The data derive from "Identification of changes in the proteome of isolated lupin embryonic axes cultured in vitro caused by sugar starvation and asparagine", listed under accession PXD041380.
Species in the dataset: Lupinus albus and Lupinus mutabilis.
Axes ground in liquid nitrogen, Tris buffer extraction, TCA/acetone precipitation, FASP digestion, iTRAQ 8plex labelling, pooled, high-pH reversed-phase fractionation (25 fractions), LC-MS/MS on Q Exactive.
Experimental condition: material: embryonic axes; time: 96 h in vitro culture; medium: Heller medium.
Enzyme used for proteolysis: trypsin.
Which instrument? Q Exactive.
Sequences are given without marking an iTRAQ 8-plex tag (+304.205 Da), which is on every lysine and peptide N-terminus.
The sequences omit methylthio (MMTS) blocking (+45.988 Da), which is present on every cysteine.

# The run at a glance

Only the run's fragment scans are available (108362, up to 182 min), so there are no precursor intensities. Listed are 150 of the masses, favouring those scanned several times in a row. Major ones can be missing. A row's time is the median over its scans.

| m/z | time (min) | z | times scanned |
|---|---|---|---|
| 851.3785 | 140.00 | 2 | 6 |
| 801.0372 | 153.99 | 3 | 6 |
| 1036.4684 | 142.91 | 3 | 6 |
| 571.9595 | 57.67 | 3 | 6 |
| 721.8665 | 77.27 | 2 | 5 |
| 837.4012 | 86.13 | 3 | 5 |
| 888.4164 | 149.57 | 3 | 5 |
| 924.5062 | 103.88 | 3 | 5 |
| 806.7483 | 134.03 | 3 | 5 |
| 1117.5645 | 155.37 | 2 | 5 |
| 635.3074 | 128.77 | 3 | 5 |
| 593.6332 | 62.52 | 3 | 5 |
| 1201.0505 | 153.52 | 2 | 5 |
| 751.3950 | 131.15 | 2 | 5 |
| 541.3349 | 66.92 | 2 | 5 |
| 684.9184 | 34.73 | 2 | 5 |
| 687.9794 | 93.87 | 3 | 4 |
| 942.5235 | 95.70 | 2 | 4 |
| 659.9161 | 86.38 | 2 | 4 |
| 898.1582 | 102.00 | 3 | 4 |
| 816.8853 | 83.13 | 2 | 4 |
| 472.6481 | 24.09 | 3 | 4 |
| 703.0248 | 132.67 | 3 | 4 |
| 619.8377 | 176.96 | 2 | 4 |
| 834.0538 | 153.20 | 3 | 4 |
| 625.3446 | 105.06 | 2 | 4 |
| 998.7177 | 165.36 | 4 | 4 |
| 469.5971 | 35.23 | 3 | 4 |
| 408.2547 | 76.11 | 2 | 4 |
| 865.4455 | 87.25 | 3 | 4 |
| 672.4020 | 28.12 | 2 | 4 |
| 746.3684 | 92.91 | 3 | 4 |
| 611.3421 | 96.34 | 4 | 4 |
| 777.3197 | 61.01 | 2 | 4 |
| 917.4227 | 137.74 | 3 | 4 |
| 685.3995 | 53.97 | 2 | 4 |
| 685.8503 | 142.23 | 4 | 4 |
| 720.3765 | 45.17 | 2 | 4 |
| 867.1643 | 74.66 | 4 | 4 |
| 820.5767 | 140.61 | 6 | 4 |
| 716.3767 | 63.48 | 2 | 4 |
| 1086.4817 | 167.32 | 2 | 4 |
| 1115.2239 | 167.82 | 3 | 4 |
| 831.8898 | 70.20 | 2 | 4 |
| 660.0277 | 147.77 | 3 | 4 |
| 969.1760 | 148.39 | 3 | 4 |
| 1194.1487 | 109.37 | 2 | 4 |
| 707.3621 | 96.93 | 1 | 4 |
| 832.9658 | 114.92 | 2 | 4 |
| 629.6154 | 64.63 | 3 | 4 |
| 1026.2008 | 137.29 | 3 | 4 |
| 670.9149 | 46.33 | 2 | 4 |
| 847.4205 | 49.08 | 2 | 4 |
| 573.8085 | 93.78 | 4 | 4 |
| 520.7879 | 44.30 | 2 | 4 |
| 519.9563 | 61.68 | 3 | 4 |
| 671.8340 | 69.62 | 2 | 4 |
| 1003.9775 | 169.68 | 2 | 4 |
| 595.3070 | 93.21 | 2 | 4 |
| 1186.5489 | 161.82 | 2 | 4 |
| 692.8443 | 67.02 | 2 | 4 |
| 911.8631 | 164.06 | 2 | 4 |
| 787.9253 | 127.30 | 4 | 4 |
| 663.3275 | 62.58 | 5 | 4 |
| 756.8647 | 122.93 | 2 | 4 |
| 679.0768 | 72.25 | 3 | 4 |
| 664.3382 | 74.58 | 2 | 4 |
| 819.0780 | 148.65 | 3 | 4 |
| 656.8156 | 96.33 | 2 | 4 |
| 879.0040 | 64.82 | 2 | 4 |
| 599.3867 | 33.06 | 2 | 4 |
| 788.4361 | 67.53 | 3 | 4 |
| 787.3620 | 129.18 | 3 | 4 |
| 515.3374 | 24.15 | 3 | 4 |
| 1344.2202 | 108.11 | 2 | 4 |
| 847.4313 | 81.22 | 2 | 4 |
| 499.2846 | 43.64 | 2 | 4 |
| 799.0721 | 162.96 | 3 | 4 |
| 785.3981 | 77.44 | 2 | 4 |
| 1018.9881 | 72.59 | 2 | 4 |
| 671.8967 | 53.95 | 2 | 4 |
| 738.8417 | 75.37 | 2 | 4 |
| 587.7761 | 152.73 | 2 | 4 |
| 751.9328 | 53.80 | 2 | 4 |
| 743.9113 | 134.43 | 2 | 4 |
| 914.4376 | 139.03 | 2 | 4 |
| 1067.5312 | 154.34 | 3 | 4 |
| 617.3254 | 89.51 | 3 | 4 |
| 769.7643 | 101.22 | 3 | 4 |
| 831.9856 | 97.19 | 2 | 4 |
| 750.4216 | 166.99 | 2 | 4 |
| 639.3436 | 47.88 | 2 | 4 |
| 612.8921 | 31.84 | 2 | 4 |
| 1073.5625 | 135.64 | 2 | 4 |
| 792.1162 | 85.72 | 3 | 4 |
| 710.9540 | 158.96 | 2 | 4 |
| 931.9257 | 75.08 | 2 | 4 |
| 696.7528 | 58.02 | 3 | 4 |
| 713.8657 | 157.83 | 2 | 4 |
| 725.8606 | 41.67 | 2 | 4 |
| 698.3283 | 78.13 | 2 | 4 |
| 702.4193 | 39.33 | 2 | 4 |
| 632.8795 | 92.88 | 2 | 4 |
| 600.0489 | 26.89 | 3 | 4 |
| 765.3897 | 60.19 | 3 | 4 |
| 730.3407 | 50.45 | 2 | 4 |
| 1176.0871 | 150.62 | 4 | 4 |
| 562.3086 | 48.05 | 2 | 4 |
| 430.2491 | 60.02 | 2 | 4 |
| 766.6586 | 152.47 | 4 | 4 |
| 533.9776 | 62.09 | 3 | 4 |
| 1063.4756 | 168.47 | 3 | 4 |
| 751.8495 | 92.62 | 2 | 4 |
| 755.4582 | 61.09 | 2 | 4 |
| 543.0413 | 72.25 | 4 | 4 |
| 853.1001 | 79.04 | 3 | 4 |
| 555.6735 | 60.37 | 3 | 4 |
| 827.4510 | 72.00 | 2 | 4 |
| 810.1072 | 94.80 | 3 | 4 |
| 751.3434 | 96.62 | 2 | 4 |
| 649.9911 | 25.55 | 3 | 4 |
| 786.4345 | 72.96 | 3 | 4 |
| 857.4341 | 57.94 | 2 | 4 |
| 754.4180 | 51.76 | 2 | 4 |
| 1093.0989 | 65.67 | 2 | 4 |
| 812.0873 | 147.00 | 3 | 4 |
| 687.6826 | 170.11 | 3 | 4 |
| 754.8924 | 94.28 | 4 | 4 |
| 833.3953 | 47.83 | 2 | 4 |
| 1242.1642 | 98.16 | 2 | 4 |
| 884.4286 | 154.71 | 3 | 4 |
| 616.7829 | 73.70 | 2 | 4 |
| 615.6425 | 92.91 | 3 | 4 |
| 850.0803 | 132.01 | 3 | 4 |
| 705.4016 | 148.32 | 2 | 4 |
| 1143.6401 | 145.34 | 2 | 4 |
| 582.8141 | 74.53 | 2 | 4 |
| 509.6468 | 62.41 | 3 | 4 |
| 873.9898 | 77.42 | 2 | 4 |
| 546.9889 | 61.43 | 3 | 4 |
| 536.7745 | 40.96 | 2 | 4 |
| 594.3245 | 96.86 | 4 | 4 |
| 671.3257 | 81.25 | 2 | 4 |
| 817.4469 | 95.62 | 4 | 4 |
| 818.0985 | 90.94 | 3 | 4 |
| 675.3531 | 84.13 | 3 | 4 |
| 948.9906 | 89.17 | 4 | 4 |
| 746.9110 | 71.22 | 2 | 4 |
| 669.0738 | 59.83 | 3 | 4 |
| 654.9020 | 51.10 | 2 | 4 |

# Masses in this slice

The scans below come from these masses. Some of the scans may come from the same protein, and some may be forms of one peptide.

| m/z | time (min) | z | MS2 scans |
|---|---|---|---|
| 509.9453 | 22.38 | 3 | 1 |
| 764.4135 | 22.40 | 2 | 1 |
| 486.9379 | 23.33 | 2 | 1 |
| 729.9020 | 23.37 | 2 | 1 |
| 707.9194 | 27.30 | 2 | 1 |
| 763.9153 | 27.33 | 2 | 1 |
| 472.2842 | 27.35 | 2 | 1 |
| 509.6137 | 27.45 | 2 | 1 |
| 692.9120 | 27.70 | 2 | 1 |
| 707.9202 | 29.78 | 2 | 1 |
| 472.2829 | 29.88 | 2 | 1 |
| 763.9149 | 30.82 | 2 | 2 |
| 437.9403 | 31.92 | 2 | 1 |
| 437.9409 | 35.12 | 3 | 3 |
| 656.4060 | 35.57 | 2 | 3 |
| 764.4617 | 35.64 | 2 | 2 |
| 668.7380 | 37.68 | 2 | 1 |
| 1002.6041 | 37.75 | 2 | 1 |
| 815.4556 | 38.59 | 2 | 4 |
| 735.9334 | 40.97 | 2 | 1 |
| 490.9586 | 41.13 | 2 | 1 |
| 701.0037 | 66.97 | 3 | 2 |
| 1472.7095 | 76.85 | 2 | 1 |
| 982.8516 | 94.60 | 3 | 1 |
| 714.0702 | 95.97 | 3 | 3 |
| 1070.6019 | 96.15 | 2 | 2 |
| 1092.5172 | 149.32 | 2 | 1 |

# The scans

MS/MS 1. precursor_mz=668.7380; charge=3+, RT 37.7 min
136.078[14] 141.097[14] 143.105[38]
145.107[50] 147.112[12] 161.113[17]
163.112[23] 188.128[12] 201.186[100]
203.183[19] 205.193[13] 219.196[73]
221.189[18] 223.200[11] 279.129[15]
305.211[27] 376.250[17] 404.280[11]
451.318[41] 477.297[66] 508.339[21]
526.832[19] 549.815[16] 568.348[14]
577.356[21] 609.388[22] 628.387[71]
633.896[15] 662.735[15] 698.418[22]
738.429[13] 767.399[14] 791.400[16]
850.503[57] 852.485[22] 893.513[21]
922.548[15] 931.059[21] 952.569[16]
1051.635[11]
Assigned peaks: [(451.318, "y_1 +K"), (508.339, "y_2 +G"), (609.388, "y_3 +T"), (738.429, "y_4 +E"), (952.569, "y_6 +TL"), (1051.635, "y_7 +V"), (477.297, "b_3 2+ +TKD"), (526.832, "b_4 2+ +V"), (577.356, "b_5 2+ +T"), (633.896, "b_6 2+ +L"), (698.418, "b_7 2+ +E"), (568.348, "b_5-H2O 2+"), (662.735, "prec-H2O 3+"), (305.211, "intact tag")]
Interpretation: TKDVTLETGK
Assignment confidence: 99%

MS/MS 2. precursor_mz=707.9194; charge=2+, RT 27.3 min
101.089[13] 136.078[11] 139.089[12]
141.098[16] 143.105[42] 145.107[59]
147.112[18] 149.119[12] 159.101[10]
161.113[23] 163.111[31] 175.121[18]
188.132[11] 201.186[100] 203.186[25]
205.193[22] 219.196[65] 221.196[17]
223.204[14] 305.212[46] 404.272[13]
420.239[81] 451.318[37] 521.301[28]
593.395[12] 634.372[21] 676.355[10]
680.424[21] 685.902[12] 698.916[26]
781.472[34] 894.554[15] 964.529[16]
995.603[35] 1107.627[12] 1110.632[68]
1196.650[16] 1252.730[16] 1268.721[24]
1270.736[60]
Assigned peaks: [(451.318, "y_1 +K"), (593.395, "y_3 +AA"), (680.424, "y_4 +S"), (781.472, "y_5 +T"), (894.554, "y_6 +I"), (995.603, "y_7 +T"), (420.239, "b_1 +D"), (634.372, "b_3 +TI"), (964.529, "b_7"), (698.916, "prec-H2O 2+"), (305.212, "intact tag")]
Interpretation: DTITSAAK
Assignment confidence: 99%

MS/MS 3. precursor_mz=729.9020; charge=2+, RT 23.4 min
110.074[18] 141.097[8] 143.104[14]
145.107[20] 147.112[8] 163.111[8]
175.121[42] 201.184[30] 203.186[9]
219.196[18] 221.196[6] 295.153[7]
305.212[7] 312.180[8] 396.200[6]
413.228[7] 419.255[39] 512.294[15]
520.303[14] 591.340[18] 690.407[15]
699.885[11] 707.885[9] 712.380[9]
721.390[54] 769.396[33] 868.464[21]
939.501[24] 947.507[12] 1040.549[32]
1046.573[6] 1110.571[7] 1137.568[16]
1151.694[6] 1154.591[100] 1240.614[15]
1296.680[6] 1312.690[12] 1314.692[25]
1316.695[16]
Assigned peaks: [(175.121, "y_1 +R"), (312.180, "y_2 +H"), (413.228, "y_3 +T"), (512.294, "y_4 +V"), (712.380, "y_6 +AE"), (769.396, "y_7 +G"), (868.464, "y_8 +V"), (939.501, "y_9 +A"), (1040.549, "y_10 +T"), (419.255, "b_1 +N"), (520.303, "b_2 +T"), (591.340, "b_3 +A"), (690.407, "b_4 +V"), (947.507, "b_7 +GAE"), (1046.573, "b_8 +V"), (295.153, "y_2-NH3"), (396.200, "y_3-NH3"), (721.390, "prec-NH3 2+"), (110.074, "H immonium"), (305.212, "intact tag")]
Interpretation: NTAVGAEVTHR
Assignment confidence: 99%

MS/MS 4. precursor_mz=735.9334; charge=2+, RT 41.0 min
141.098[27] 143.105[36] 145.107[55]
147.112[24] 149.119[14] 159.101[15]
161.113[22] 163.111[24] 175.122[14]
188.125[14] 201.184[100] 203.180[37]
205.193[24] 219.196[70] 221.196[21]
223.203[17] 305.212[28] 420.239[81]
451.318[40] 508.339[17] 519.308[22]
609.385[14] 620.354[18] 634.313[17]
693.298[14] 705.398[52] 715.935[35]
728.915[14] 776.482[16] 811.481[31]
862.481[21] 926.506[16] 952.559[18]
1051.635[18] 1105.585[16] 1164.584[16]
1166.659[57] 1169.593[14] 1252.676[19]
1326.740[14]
Relative to scan 1, the neutral mass is about 533.34 Da lighter. Recurring here: scan 1's y_1, y_2, y_3, y_6 and y_7.
Assigned peaks: [(451.318, "y_1 +K"), (508.339, "y_2 +G"), (609.385, "y_3 +T"), (952.559, "y_6 +TLE"), (1051.635, "y_7 +V"), (420.239, "b_1 +D"), (519.308, "b_2 +V"), (620.354, "b_3 +T"), (862.481, "b_5 +LE"), (305.212, "intact tag")]
Interpretation: DVTLETGK
Assignment confidence: 99%

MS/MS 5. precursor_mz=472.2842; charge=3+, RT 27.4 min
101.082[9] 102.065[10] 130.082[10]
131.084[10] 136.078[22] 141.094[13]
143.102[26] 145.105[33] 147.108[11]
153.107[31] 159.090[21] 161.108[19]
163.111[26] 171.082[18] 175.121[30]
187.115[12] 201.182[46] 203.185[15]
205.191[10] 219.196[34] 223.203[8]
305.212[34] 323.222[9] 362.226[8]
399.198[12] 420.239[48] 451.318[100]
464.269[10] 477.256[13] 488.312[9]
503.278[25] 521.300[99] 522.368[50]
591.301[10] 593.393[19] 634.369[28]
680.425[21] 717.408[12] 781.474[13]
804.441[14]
The same neutral mass as scan 2, at another charge and at about the same time. Shared peaks include scan 2's b_1, b_3, y_1, y_3, y_4 and y_5.
Assigned peaks: [(451.318, "y_1 +K"), (593.393, "y_3 +AA"), (680.425, "y_4 +S"), (781.474, "y_5 +T"), (420.239, "b_1 +D"), (634.369, "b_3 +TI"), (503.278, "b_2-H2O"), (717.408, "b_4-H2O"), (804.441, "b_5-H2O"), (305.212, "intact tag")]
Interpretation: DTITSAAK
Assignment confidence: 99%

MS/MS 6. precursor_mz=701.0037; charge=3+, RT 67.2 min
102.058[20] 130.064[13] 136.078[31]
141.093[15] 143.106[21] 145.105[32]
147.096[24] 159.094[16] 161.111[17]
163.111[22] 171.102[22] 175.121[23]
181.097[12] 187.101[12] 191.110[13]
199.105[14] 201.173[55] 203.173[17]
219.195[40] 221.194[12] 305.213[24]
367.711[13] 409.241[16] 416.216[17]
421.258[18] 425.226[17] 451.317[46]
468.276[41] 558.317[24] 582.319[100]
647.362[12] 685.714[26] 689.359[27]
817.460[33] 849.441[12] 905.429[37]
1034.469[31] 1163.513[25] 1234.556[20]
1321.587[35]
Assigned peaks: [(175.121, "y_1 +R"), (421.258, "y_3 +FV"), (558.317, "y_4 +H"), (689.359, "y_5 +M"), (905.429, "y_7 +SE"), (1034.469, "y_8 +E"), (1163.513, "y_9 +E"), (1234.556, "y_10 +A"), (1321.587, "y_11 +S"), (468.276, "b_1 +Y"), (582.319, "b_2 +N"), (849.441, "b_5-H2O"), (136.078, "Y immonium"), (305.213, "intact tag")]
Interpretation: YNPTSAEESEMHFVR
Assignment confidence: 99%

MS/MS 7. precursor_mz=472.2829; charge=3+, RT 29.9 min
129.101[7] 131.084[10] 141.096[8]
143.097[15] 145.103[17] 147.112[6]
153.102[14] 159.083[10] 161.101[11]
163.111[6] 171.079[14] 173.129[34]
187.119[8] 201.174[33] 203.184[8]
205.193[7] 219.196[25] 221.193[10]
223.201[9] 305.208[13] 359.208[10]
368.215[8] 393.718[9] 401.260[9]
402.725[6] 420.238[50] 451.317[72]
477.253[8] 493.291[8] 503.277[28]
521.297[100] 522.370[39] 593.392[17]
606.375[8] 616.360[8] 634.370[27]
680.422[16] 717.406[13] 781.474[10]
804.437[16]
The same neutral mass as scan 2, at another charge, but 3 min later. Recurring here: that scan's b_1, b_3, y_1, y_3, y_4 and y_5.
Assigned peaks: [(451.317, "y_1 +K"), (593.392, "y_3 +AA"), (680.422, "y_4 +S"), (781.474, "y_5 +T"), (420.238, "b_1 +D"), (634.370, "b_3 +TI"), (503.277, "b_2-H2O"), (616.360, "b_3-H2O"), (717.406, "b_4-H2O"), (804.437, "b_5-H2O"), (493.291, "a_2"), (606.375, "a_3")]
Interpretation: DTITSAAK
Assignment confidence: 99%

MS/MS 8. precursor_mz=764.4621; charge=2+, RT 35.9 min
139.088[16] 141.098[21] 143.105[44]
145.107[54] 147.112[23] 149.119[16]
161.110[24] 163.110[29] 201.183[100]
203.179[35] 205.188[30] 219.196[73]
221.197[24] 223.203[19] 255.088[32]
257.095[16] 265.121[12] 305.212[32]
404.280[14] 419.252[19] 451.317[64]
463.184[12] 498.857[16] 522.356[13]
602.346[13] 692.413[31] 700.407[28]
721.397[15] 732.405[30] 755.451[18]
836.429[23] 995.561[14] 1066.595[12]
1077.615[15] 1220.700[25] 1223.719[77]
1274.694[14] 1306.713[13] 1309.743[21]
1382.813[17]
Assigned peaks: [(451.317, "y_1 +K"), (522.356, "y_2 +A"), (721.397, "b_4"), (1077.615, "b_8"), (755.451, "prec-H2O 2+"), (305.212, "intact tag")]
Interpretation: SLSEVVSAK
Assignment confidence: 40%

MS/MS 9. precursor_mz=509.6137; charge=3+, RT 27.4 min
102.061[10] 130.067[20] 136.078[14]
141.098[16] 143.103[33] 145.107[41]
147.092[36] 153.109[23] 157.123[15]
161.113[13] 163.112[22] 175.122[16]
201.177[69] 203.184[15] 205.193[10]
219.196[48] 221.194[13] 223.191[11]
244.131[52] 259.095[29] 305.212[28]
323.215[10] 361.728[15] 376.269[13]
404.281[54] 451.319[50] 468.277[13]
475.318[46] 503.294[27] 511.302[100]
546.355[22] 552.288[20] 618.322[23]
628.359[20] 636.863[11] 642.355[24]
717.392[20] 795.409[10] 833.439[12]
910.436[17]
Assigned peaks: [(244.131, "y_2 +PQ"), (795.409, "y_7"), (910.436, "y_8 +N[Deamidated]"), (404.281, "b_1 +V"), (475.318, "b_2 +A"), (546.355, "b_3 +A"), (642.355, "b_10 2+"), (305.212, "intact tag")]
Interpretation: VAAAN[Deamidated]SRPPNPQ
Assignment confidence: 90%
Lower-ranked matches: VAAANSRPPN[Deamidated]PQ, 5%

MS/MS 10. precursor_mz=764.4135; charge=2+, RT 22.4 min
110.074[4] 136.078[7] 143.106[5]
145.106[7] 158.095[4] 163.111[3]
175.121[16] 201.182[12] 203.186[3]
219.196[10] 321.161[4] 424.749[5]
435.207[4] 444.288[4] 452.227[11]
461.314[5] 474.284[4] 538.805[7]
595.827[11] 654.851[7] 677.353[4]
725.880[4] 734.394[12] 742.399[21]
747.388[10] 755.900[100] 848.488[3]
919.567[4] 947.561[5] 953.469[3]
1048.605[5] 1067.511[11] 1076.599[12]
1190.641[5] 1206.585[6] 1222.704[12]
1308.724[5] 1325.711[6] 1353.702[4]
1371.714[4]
Assigned peaks: [(175.121, "y_1 +R"), (452.227, "y_3 +NY"), (953.469, "y_8"), (1067.511, "y_9 +N"), (461.314, "b_1 +R"), (848.488, "b_5"), (424.749, "b_5 2+"), (947.561, "b_6 +V"), (474.284, "b_6 2+"), (1076.599, "b_7 +E"), (538.805, "b_7 2+"), (1190.641, "b_8 +N"), (595.827, "b_8 2+"), (1353.702, "b_9 +Y"), (677.353, "b_9 2+"), (158.095, "y_1-NH3"), (321.161, "y_2-NH3"), (919.567, "a_6"), (1048.605, "a_7"), (1325.711, "a_9"), (755.900, "prec-NH3 2+"), (136.078, "Y immonium")]
Interpretation: RNTTAVENYR
Assignment confidence: 99%

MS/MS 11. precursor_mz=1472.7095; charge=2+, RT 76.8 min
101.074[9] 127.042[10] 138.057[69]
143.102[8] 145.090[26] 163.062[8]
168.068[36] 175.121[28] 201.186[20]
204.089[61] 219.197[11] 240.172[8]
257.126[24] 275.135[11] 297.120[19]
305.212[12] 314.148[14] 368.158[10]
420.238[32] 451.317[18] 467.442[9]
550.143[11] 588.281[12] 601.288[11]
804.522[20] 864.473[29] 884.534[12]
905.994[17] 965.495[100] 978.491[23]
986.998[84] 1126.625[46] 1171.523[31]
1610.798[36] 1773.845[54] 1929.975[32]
Assigned peaks: nothing assigned
Interpretation: no peptide assigned

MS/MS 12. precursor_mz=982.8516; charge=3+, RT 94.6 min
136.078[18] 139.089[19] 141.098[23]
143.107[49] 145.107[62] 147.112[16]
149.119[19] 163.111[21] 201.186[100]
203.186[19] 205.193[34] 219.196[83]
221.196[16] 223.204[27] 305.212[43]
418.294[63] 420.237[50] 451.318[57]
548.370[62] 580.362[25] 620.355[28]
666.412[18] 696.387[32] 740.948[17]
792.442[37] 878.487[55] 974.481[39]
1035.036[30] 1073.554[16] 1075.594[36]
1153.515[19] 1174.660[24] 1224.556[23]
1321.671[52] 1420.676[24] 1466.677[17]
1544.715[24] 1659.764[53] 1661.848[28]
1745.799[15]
Assigned peaks: [(451.318, "y_1 +K"), (666.412, "y_4 +SGA"), (878.487, "y_6 +PD"), (740.948, "y_9 2+ +LGK"), (418.294, "b_1 +I"), (696.387, "b_3 +YD"), (974.481, "b_5 +YD"), (1073.554, "b_6 +V"), (1466.677, "b_9 +YN[Deamidated]D"), (1035.036, "b_12 2+ +LGK"), (136.078, "Y immonium"), (305.212, "intact tag")]
Interpretation: IYDYDVYN[Deamidated]DLGKPDSGAK
Assignment confidence: 85%

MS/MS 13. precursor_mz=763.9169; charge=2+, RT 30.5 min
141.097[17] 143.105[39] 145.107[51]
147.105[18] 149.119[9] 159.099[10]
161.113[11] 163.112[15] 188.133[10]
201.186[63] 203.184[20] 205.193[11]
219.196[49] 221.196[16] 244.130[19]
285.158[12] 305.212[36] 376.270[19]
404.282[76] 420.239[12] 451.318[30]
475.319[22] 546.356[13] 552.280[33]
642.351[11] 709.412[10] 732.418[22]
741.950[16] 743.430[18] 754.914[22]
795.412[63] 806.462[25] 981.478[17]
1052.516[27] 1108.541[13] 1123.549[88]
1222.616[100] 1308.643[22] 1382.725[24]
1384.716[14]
The same neutral mass as scan 9, in a different charge state, but 3 min later. The peaks in common include scan 9's b_1, b_2, b_3, b_10 2+, y_2 and y_7.
Assigned peaks: [(244.130, "y_2 +PQ"), (552.280, "y_5 +PPN"), (795.412, "y_7 +SR"), (981.478, "y_9 +AN[Deamidated]"), (1052.516, "y_10 +A"), (1123.549, "y_11 +A"), (404.282, "b_1 +V"), (475.319, "b_2 +A"), (546.356, "b_3 +A"), (732.418, "b_5 +AN[Deamidated]"), (642.351, "b_10 2+"), (754.914, "prec-H2O 2+"), (305.212, "intact tag")]
Interpretation: VAAAN[Deamidated]SRPPNPQ
Assignment confidence: 99%

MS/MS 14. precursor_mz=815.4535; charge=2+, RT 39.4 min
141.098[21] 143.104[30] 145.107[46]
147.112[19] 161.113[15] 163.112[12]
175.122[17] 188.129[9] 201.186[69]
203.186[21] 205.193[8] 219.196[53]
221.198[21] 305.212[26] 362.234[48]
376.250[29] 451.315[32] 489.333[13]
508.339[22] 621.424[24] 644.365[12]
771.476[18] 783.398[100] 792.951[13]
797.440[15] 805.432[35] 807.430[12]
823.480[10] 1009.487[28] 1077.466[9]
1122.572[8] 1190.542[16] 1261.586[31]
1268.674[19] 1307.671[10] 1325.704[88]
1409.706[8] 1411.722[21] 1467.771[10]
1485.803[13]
Assigned peaks: [(451.315, "y_1 +K"), (508.339, "y_2 +G"), (621.424, "y_3 +I"), (823.480, "y_5 +SD"), (1268.674, "y_9"), (362.234, "b_1 +G"), (644.365, "b_4 +PGQ"), (807.430, "b_5 +Y"), (1009.487, "b_7 +SD"), (1122.572, "b_8 +I"), (305.212, "intact tag")]
Interpretation: GPGQYSDIGK
Assignment confidence: 99%

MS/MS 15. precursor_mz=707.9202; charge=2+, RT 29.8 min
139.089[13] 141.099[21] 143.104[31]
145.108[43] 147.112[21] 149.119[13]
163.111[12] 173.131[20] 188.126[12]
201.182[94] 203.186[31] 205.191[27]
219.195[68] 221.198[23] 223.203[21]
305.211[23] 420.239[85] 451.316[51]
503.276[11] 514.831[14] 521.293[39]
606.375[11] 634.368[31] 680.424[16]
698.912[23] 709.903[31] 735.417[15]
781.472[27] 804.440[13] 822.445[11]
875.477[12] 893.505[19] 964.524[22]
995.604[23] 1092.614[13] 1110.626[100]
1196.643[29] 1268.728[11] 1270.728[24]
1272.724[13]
The same neutral mass as scan 7, in a different charge state and at about the same time. Recurring here: scan 7's b_1, b_3, y_1, y_4 and y_5.
Assigned peaks: [(451.316, "y_1 +K"), (680.424, "y_4 +SAA"), (781.472, "y_5 +T"), (995.604, "y_7 +TI"), (420.239, "b_1 +D"), (521.293, "b_2 +T"), (634.368, "b_3 +I"), (735.417, "b_4 +T"), (822.445, "b_5 +S"), (964.524, "b_7 +AA"), (503.276, "b_2-H2O"), (804.440, "b_5-H2O"), (875.477, "b_6-H2O"), (606.375, "a_3"), (698.912, "prec-H2O 2+"), (305.211, "intact tag")]
Interpretation: DTITSAAK
Assignment confidence: 99%

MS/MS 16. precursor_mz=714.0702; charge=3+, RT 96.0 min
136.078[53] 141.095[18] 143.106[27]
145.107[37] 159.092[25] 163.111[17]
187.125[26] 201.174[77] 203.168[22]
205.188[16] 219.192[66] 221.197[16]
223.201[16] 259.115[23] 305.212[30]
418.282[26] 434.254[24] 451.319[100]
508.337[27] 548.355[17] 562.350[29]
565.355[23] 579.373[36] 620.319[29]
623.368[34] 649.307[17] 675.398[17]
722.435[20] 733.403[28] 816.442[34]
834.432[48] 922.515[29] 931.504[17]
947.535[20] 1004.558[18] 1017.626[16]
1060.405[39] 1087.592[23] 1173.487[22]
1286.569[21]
Assigned peaks: [(451.319, "y_1 +K"), (579.373, "y_2 +Q"), (922.515, "y_5 +DDI"), (434.254, "b_1 +E"), (620.319, "b_3 +GE"), (733.403, "b_4 +L"), (947.535, "b_6 +TI"), (1004.558, "b_7 +G"), (562.350, "y_2-NH3"), (816.442, "b_5-H2O"), (1087.592, "b_8-H2O"), (305.212, "intact tag")]
Interpretation: EGELTIGTIDDIQK
Assignment confidence: 99%

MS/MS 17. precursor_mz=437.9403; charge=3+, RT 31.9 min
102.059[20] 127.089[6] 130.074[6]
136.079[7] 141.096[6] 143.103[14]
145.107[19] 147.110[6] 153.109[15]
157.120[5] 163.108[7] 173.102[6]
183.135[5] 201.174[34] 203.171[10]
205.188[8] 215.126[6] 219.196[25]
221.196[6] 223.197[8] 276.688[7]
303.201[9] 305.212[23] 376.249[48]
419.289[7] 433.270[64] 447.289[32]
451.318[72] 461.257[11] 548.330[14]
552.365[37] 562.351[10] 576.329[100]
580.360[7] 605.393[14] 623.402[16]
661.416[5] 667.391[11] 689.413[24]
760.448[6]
Assigned peaks: [(451.318, "y_1 +K"), (552.365, "y_2 +T"), (276.688, "y_2 2+"), (623.402, "y_3 +A"), (433.270, "y_5 2+ +EL"), (376.249, "b_1 +A"), (447.289, "b_2 +A"), (576.329, "b_3 +E"), (689.413, "b_4 +L"), (760.448, "b_5 +A"), (605.393, "y_3-H2O"), (303.201, "y_3-H2O 2+"), (419.289, "a_2"), (548.330, "a_3"), (661.416, "a_4"), (305.212, "intact tag")]
Interpretation: AAELATK
Assignment confidence: 99%

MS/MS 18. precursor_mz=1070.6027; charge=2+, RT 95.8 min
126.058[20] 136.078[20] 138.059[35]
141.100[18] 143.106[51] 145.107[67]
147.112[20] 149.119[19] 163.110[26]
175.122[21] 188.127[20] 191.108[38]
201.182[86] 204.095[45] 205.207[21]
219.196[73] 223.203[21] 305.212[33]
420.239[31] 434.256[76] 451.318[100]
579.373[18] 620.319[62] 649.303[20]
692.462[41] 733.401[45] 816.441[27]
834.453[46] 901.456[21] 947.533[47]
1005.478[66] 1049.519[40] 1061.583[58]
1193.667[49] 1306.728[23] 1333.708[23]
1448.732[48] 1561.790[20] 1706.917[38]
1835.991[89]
Same neutral mass as scan 16, at another charge and at about the same time. The peaks in common include that scan's b_1, b_3, b_4, b_6, y_1 and y_2.
Assigned peaks: [(451.318, "y_1 +K"), (579.373, "y_2 +Q"), (692.462, "y_3 +I"), (1193.667, "y_8"), (1306.728, "y_9 +I"), (1706.917, "y_13"), (434.256, "b_1 +E"), (620.319, "b_3 +GE"), (733.401, "b_4 +L"), (834.453, "b_5 +T"), (947.533, "b_6 +I"), (1333.708, "b_10"), (1448.732, "b_11 +D"), (816.441, "b_5-H2O"), (1061.583, "prec-H2O 2+"), (305.212, "intact tag")]
Interpretation: EGELTIGTIDDIQK
Assignment confidence: 99%

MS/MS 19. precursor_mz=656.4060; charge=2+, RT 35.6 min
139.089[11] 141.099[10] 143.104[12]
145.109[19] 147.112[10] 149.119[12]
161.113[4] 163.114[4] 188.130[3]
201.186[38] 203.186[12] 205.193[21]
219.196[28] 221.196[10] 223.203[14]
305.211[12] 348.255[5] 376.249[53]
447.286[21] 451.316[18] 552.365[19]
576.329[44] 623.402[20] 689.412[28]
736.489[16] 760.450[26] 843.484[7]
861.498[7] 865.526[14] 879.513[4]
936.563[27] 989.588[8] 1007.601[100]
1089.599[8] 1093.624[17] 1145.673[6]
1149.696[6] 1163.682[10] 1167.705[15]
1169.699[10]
The same neutral mass as scan 17, in a different charge state, but 4 min later. Shared peaks include scan 17's b_1, b_2, b_3, b_4, b_5, y_1, y_2 and y_3.
Assigned peaks: [(451.316, "y_1 +K"), (552.365, "y_2 +T"), (623.402, "y_3 +A"), (736.489, "y_4 +L"), (865.526, "y_5 +E"), (936.563, "y_6 +A"), (376.249, "b_1 +A"), (447.286, "b_2 +A"), (576.329, "b_3 +E"), (689.412, "b_4 +L"), (760.450, "b_5 +A"), (861.498, "b_6 +T"), (843.484, "b_6-H2O"), (348.255, "a_1"), (305.211, "intact tag")]
Interpretation: AAELATK
Assignment confidence: 99%

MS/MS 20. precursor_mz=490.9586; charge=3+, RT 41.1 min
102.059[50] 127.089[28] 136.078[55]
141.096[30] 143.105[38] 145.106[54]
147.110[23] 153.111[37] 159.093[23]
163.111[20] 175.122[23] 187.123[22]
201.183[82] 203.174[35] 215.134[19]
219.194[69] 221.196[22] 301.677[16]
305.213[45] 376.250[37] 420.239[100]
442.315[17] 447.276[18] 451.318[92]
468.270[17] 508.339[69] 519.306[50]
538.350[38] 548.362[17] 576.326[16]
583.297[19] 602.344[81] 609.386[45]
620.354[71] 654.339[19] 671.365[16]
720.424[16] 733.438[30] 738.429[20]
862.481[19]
The same neutral mass as scan 4, in a different charge state and at about the same time. Recurring here: scan 4's b_1, b_2, b_3, b_5, y_1, y_2 and y_3.
Assigned peaks: [(451.318, "y_1 +K"), (508.339, "y_2 +G"), (609.386, "y_3 +T"), (738.429, "y_4 +E"), (420.239, "b_1 +D"), (519.306, "b_2 +V"), (620.354, "b_3 +T"), (733.438, "b_4 +L"), (862.481, "b_5 +E"), (720.424, "y_4-H2O"), (468.270, "y_6-NH3 2+"), (602.344, "b_3-H2O"), (305.213, "intact tag")]
Interpretation: DVTLETGK
Assignment confidence: 99%

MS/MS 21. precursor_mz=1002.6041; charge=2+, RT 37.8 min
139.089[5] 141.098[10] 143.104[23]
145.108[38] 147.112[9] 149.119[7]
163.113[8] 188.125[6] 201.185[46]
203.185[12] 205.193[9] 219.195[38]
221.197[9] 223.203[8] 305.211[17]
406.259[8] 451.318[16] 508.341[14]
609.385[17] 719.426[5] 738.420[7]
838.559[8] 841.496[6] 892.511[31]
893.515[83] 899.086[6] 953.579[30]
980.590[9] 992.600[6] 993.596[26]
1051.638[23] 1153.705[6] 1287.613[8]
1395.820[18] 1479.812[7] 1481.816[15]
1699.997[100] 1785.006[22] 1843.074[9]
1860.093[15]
The same neutral mass as scan 1, at another charge and at about the same time. Shared peaks include that scan's y_1, y_2, y_3, y_4 and y_7.
Assigned peaks: [(451.318, "y_1 +K"), (508.341, "y_2 +G"), (609.385, "y_3 +T"), (738.420, "y_4 +E"), (1051.638, "y_7 +VTL"), (406.259, "b_1 +T"), (838.559, "b_2 +K"), (953.579, "b_3 +D"), (1153.705, "b_5 +VT"), (1395.820, "b_7 +LE"), (993.596, "prec-H2O 2+"), (305.211, "intact tag")]
Interpretation: TKDVTLETGK
Assignment confidence: 99%

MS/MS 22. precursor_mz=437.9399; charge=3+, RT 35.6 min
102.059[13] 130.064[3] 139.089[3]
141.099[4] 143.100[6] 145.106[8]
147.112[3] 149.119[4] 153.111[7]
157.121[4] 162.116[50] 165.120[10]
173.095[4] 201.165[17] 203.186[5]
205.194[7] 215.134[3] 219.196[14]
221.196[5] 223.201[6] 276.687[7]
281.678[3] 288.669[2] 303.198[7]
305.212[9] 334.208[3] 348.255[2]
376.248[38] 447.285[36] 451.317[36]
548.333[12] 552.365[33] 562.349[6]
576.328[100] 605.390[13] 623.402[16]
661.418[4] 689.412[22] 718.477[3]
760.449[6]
Same neutral mass as scan 19, at another charge and at about the same time. Shared peaks include that scan's b_1, b_2, b_3, b_4, b_5, y_1, y_2 and y_3.
Assigned peaks: [(451.317, "y_1 +K"), (552.365, "y_2 +T"), (276.687, "y_2 2+"), (623.402, "y_3 +A"), (376.248, "b_1 +A"), (447.285, "b_2 +A"), (576.328, "b_3 +E"), (689.412, "b_4 +L"), (760.449, "b_5 +A"), (605.390, "y_3-H2O"), (303.198, "y_3-H2O 2+"), (718.477, "y_4-H2O"), (348.255, "a_1"), (548.333, "a_3"), (661.418, "a_4"), (305.212, "intact tag")]
Interpretation: AAELATK
Assignment confidence: 98%

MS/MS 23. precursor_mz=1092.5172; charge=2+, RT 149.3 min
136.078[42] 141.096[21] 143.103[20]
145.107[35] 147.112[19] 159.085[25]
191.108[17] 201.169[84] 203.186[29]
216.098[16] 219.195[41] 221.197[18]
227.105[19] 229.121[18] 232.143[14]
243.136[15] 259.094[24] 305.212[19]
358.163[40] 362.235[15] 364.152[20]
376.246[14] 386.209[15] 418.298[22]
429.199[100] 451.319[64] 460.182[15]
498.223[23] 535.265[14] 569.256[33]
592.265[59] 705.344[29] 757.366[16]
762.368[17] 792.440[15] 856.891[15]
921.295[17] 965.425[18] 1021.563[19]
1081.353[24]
Assigned peaks: nothing assigned
Interpretation: no reliable match

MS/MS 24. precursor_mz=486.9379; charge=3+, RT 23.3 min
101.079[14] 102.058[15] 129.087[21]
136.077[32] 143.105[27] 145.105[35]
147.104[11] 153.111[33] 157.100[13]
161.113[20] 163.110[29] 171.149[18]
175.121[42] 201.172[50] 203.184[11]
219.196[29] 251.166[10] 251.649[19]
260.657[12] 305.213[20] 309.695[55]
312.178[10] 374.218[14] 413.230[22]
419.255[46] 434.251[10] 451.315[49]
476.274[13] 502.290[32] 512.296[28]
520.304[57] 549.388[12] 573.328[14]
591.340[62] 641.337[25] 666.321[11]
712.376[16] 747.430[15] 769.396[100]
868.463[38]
Same neutral mass as scan 3, in a different charge state and at about the same time. Recurring here: scan 3's b_3, y_1, y_2, y_3, y_4, y_6, y_7 and y_8.
Assigned peaks: [(175.121, "y_1 +R"), (312.178, "y_2 +H"), (413.230, "y_3 +T"), (512.296, "y_4 +V"), (641.337, "y_5 +E"), (712.376, "y_6 +A"), (769.396, "y_7 +G"), (868.463, "y_8 +V"), (419.255, "b_1 +N"), (520.304, "b_2 +T"), (591.340, "b_3 +A"), (747.430, "b_5 +VG"), (502.290, "b_2-H2O"), (573.328, "b_3-H2O"), (305.213, "intact tag")]
Interpretation: NTAVGAEVTHR
Assignment confidence: 99%

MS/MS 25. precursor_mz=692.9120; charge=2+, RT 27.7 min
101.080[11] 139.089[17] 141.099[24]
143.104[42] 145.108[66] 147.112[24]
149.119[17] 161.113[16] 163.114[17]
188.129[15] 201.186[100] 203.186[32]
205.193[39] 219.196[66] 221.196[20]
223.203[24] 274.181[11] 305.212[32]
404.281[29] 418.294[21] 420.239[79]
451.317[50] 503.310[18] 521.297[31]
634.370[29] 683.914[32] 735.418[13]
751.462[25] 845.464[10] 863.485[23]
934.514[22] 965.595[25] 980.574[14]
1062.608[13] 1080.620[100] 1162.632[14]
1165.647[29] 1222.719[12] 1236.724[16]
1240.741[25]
Assigned peaks: [(451.317, "y_1 +K"), (751.462, "y_4 +TQA"), (965.595, "y_6 +TI"), (420.239, "b_1 +D"), (634.370, "b_3 +TI"), (735.418, "b_4 +T"), (863.485, "b_5 +Q"), (934.514, "b_6 +A"), (845.464, "b_5-H2O"), (683.914, "prec-H2O 2+"), (305.212, "intact tag")]
Interpretation: DTITQAK
Assignment confidence: 90%

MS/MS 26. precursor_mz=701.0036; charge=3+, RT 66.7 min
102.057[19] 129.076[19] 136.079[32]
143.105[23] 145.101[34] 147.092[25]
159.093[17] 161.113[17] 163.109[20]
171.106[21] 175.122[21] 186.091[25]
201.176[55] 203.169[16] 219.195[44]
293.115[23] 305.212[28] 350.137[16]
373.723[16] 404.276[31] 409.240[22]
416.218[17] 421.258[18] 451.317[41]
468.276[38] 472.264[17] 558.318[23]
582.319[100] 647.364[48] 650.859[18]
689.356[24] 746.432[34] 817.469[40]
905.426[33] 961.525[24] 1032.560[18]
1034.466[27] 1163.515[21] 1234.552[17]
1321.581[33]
The same precursor as scan 6. The peaks in common include that scan's y_3, y_4, y_5, y_7, y_8, y_9, y_10 and y_11.
Assigned peaks: [(175.122, "y_1 +R"), (421.258, "y_3 +FV"), (558.318, "y_4 +H"), (689.356, "y_5 +M"), (905.426, "y_7 +SE"), (1034.466, "y_8 +E"), (1163.515, "y_9 +E"), (1234.552, "y_10 +A"), (1321.581, "y_11 +S"), (468.276, "b_1 +Y"), (582.319, "b_2 +N"), (136.079, "Y immonium"), (305.212, "intact tag")]
Interpretation: YNPTSAEESEMHFVR
Assignment confidence: 99%

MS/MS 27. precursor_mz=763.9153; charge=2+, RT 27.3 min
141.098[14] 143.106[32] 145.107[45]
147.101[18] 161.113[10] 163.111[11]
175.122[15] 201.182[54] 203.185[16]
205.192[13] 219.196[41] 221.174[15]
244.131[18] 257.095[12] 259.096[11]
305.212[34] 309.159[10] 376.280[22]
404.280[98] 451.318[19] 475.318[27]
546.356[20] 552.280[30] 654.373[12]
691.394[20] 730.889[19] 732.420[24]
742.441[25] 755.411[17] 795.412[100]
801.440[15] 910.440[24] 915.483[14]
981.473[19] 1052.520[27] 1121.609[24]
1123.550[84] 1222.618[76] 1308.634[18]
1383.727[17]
Same precursor as scan 13, but 3 min earlier. Shared peaks include scan 13's b_3, b_5, y_2, y_5, y_7, y_9, y_10 and y_11.
Assigned peaks: [(244.131, "y_2 +PQ"), (552.280, "y_5 +PPN"), (795.412, "y_7 +SR"), (910.440, "y_8 +N[Deamidated]"), (981.473, "y_9 +A"), (1052.520, "y_10 +A"), (1123.550, "y_11 +A"), (404.280, "b_1 +V"), (475.318, "b_2 +A"), (546.356, "b_3 +A"), (732.420, "b_5 +AN[Deamidated]"), (801.440, "b_6-H2O"), (309.159, "int(PPN)"), (305.212, "intact tag")]
Interpretation: VAAAN[Deamidated]SRPPNPQ
Assignment confidence: 99%

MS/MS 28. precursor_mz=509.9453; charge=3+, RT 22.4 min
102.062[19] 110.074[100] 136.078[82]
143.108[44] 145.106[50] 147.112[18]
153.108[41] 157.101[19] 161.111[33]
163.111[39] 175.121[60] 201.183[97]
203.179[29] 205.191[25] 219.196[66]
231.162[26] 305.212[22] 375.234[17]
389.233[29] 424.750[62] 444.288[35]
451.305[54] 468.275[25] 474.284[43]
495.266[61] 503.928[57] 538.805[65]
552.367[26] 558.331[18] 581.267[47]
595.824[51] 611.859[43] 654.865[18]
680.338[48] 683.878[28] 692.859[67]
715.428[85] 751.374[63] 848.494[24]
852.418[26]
Same neutral mass as scan 10, at another charge and at about the same time. Shared peaks include scan 10's b_5, b_5 2+, b_6 2+, b_7 2+, b_8 2+ and y_1.
Assigned peaks: [(175.121, "y_1 +R"), (581.267, "y_4 +ENY"), (680.338, "y_5 +V"), (751.374, "y_6 +A"), (852.418, "y_7 +T"), (231.162, "b_1 2+ +R"), (389.233, "b_4 2+ +NTT"), (848.494, "b_5 +A"), (424.750, "b_5 2+"), (474.284, "b_6 2+ +V"), (538.805, "b_7 2+ +E"), (595.824, "b_8 2+ +N"), (558.331, "b_2-NH3"), (136.078, "Y immonium"), (305.212, "intact tag")]
Interpretation: RNTTAVENYR
Assignment confidence: 99%

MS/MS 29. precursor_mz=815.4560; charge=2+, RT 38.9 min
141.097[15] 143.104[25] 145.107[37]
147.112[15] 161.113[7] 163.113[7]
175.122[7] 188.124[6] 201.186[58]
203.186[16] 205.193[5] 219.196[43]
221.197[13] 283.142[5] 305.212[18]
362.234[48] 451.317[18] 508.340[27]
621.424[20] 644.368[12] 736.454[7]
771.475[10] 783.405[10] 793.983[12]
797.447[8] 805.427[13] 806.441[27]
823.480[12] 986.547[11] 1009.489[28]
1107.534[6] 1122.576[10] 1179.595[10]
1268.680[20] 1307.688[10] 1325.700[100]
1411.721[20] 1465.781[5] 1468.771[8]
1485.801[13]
Same precursor as scan 14. Recurring here: scan 14's b_4, b_7, b_8, y_1, y_2, y_3, y_5 and y_9.
Assigned peaks: [(451.317, "y_1 +K"), (508.340, "y_2 +G"), (621.424, "y_3 +I"), (736.454, "y_4 +D"), (823.480, "y_5 +S"), (986.547, "y_6 +Y"), (1268.680, "y_9 +PGQ"), (362.234, "b_1 +G"), (644.368, "b_4 +PGQ"), (1009.489, "b_7 +YSD"), (1122.576, "b_8 +I"), (1179.595, "b_9 +G"), (283.142, "int(PGQ)"), (305.212, "intact tag")]
Interpretation: GPGQYSDIGK
Assignment confidence: 99%

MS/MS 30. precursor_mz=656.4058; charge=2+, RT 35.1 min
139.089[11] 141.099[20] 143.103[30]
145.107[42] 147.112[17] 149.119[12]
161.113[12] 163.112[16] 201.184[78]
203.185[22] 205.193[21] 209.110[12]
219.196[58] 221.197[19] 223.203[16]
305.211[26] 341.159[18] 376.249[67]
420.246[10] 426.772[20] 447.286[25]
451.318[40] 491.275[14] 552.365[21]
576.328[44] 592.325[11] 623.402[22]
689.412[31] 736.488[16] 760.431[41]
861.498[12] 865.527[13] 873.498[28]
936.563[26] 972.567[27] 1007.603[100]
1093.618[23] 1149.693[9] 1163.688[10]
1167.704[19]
Same precursor as scan 19. The peaks in common include scan 19's b_4, b_6, y_1, y_2, y_3, y_4, y_5 and y_6.
Assigned peaks: [(451.318, "y_1 +K"), (552.365, "y_2 +T"), (623.402, "y_3 +A"), (736.488, "y_4 +L"), (865.527, "y_5 +E"), (936.563, "y_6 +A"), (376.249, "b_1 +A"), (447.286, "b_2 +A"), (576.328, "b_3 +E"), (689.412, "b_4 +L"), (861.498, "b_6 +AT"), (305.211, "intact tag")]
Interpretation: AAELATK
Assignment confidence: 99%

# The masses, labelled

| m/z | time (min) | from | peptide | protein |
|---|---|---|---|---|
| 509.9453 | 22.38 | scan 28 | RNTTAVENYR | pyruvate decarboxylase (A0A6A4P851) |
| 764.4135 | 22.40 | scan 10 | RNTTAVENYR | pyruvate decarboxylase (A0A6A4P851) |
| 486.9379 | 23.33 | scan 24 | NTAVGAEVTHR | Putative eukaryotic porin/Tom40 (A0A6A4R3S8) |
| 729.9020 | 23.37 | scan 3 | NTAVGAEVTHR | Putative eukaryotic porin/Tom40 (A0A6A4R3S8) |
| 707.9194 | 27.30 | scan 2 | DTITSAAK | Seed biotin-containing protein SBP65 (A0AAV1XR91) |
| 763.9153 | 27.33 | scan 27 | VAAAN[Deamidated]SRPPNPQ | pyruvate decarboxylase (A0A6A4P851) |
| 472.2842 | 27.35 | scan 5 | DTITSAAK | Seed biotin-containing protein SBP65 (A0AAV1XR91) |
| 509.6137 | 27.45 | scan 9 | VAAAN[Deamidated]SRPPNPQ (site uncertain) | pyruvate decarboxylase (A0A6A4P851) |
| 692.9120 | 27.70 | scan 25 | DTITQAK | Seed biotin-containing protein SBP65 (A0AAV1XR91) |
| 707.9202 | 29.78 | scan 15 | DTITSAAK | Seed biotin-containing protein SBP65 (A0AAV1XR91) |
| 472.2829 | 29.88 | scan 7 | DTITSAAK | Seed biotin-containing protein SBP65 (A0AAV1XR91) |
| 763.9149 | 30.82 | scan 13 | VAAAN[Deamidated]SRPPNPQ | pyruvate decarboxylase (A0A6A4P851) |
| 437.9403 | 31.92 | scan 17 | AAELATK | Seed biotin-containing protein SBP65 (A0AAV1XR91) |
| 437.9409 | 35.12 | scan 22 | AAELATK | Seed biotin-containing protein SBP65 (A0AAV1XR91) |
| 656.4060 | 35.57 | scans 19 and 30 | AAELATK | Seed biotin-containing protein SBP65 (A0AAV1XR91) |
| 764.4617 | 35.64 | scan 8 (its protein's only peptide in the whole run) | SLSEVVSAK (only a guess) | Putative transcription factor AP2-EREBP family (A0A6A4MX37), if the peptide is right (rests on one peptide) |
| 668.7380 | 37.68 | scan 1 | TKDVTLETGK | Seed biotin-containing protein SBP65 (A0AAV1XR91) |
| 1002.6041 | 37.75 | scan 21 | TKDVTLETGK | Seed biotin-containing protein SBP65 (A0AAV1XR91) |
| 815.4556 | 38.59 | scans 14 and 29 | GPGQYSDIGK | Putative eukaryotic porin/Tom40 (A0A6A4R3S8) |
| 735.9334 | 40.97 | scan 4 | DVTLETGK | Seed biotin-containing protein SBP65 (A0AAV1XR91) |
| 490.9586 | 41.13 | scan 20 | DVTLETGK | Seed biotin-containing protein SBP65 (A0AAV1XR91) |
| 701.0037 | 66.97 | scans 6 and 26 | YNPTSAEESEMHFVR | Putative aminoacyltransferase, E1 ubiquitin-activating enzyme (A0A6A4Q8V9) |
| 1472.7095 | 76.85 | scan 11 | unassigned | - |
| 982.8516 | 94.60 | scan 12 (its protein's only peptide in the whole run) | IYDYDVYN[Deamidated]DLGKPDSGAK | Lipoxygenase (A0AAV1XW95) (rests on one peptide) |
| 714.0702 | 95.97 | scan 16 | EGELTIGTIDDIQK | Putative aminoacyltransferase, E1 ubiquitin-activating enzyme (A0A6A4Q8V9) |
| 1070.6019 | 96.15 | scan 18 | EGELTIGTIDDIQK | Putative aminoacyltransferase, E1 ubiquitin-activating enzyme (A0A6A4Q8V9) |
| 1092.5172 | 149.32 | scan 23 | unassigned | - |

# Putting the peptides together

- Scans 1, 2, 4, 5, 7, 15, 17, 19, 20, 21, 22, 25 and 30: 5 peptides of Seed biotin-containing protein SBP65 (LLUT_LOCUS24655, A0AAV1XR91, Lupinus luteus). These scans cover residues 275-281, 297-304, 328-337 and 391-397 of its 623 residues.
- Scans 3, 14, 24 and 29: 2 peptides of Putative eukaryotic porin/Tom40 (Lalb_Chr02g0159511, A0A6A4R3S8, Lupinus albus). These scans cover residues 4-13 and 195-205 of its 276 residues.
- Scans 6, 16, 18 and 26: 2 peptides of Putative aminoacyltransferase, E1 ubiquitin-activating enzyme (Lalb_Chr07g0185651, A0A6A4Q8V9, Lupinus albus). These scans cover residues 690-703 and 734-748 of its 1089 residues.
- Scans 9, 10, 13, 27 and 28: 2 peptides of pyruvate decarboxylase (Lalb_Chr18g0059191, A0A6A4P851, Lupinus albus). These scans cover residues 350-359 and 564-575 of its 575 residues.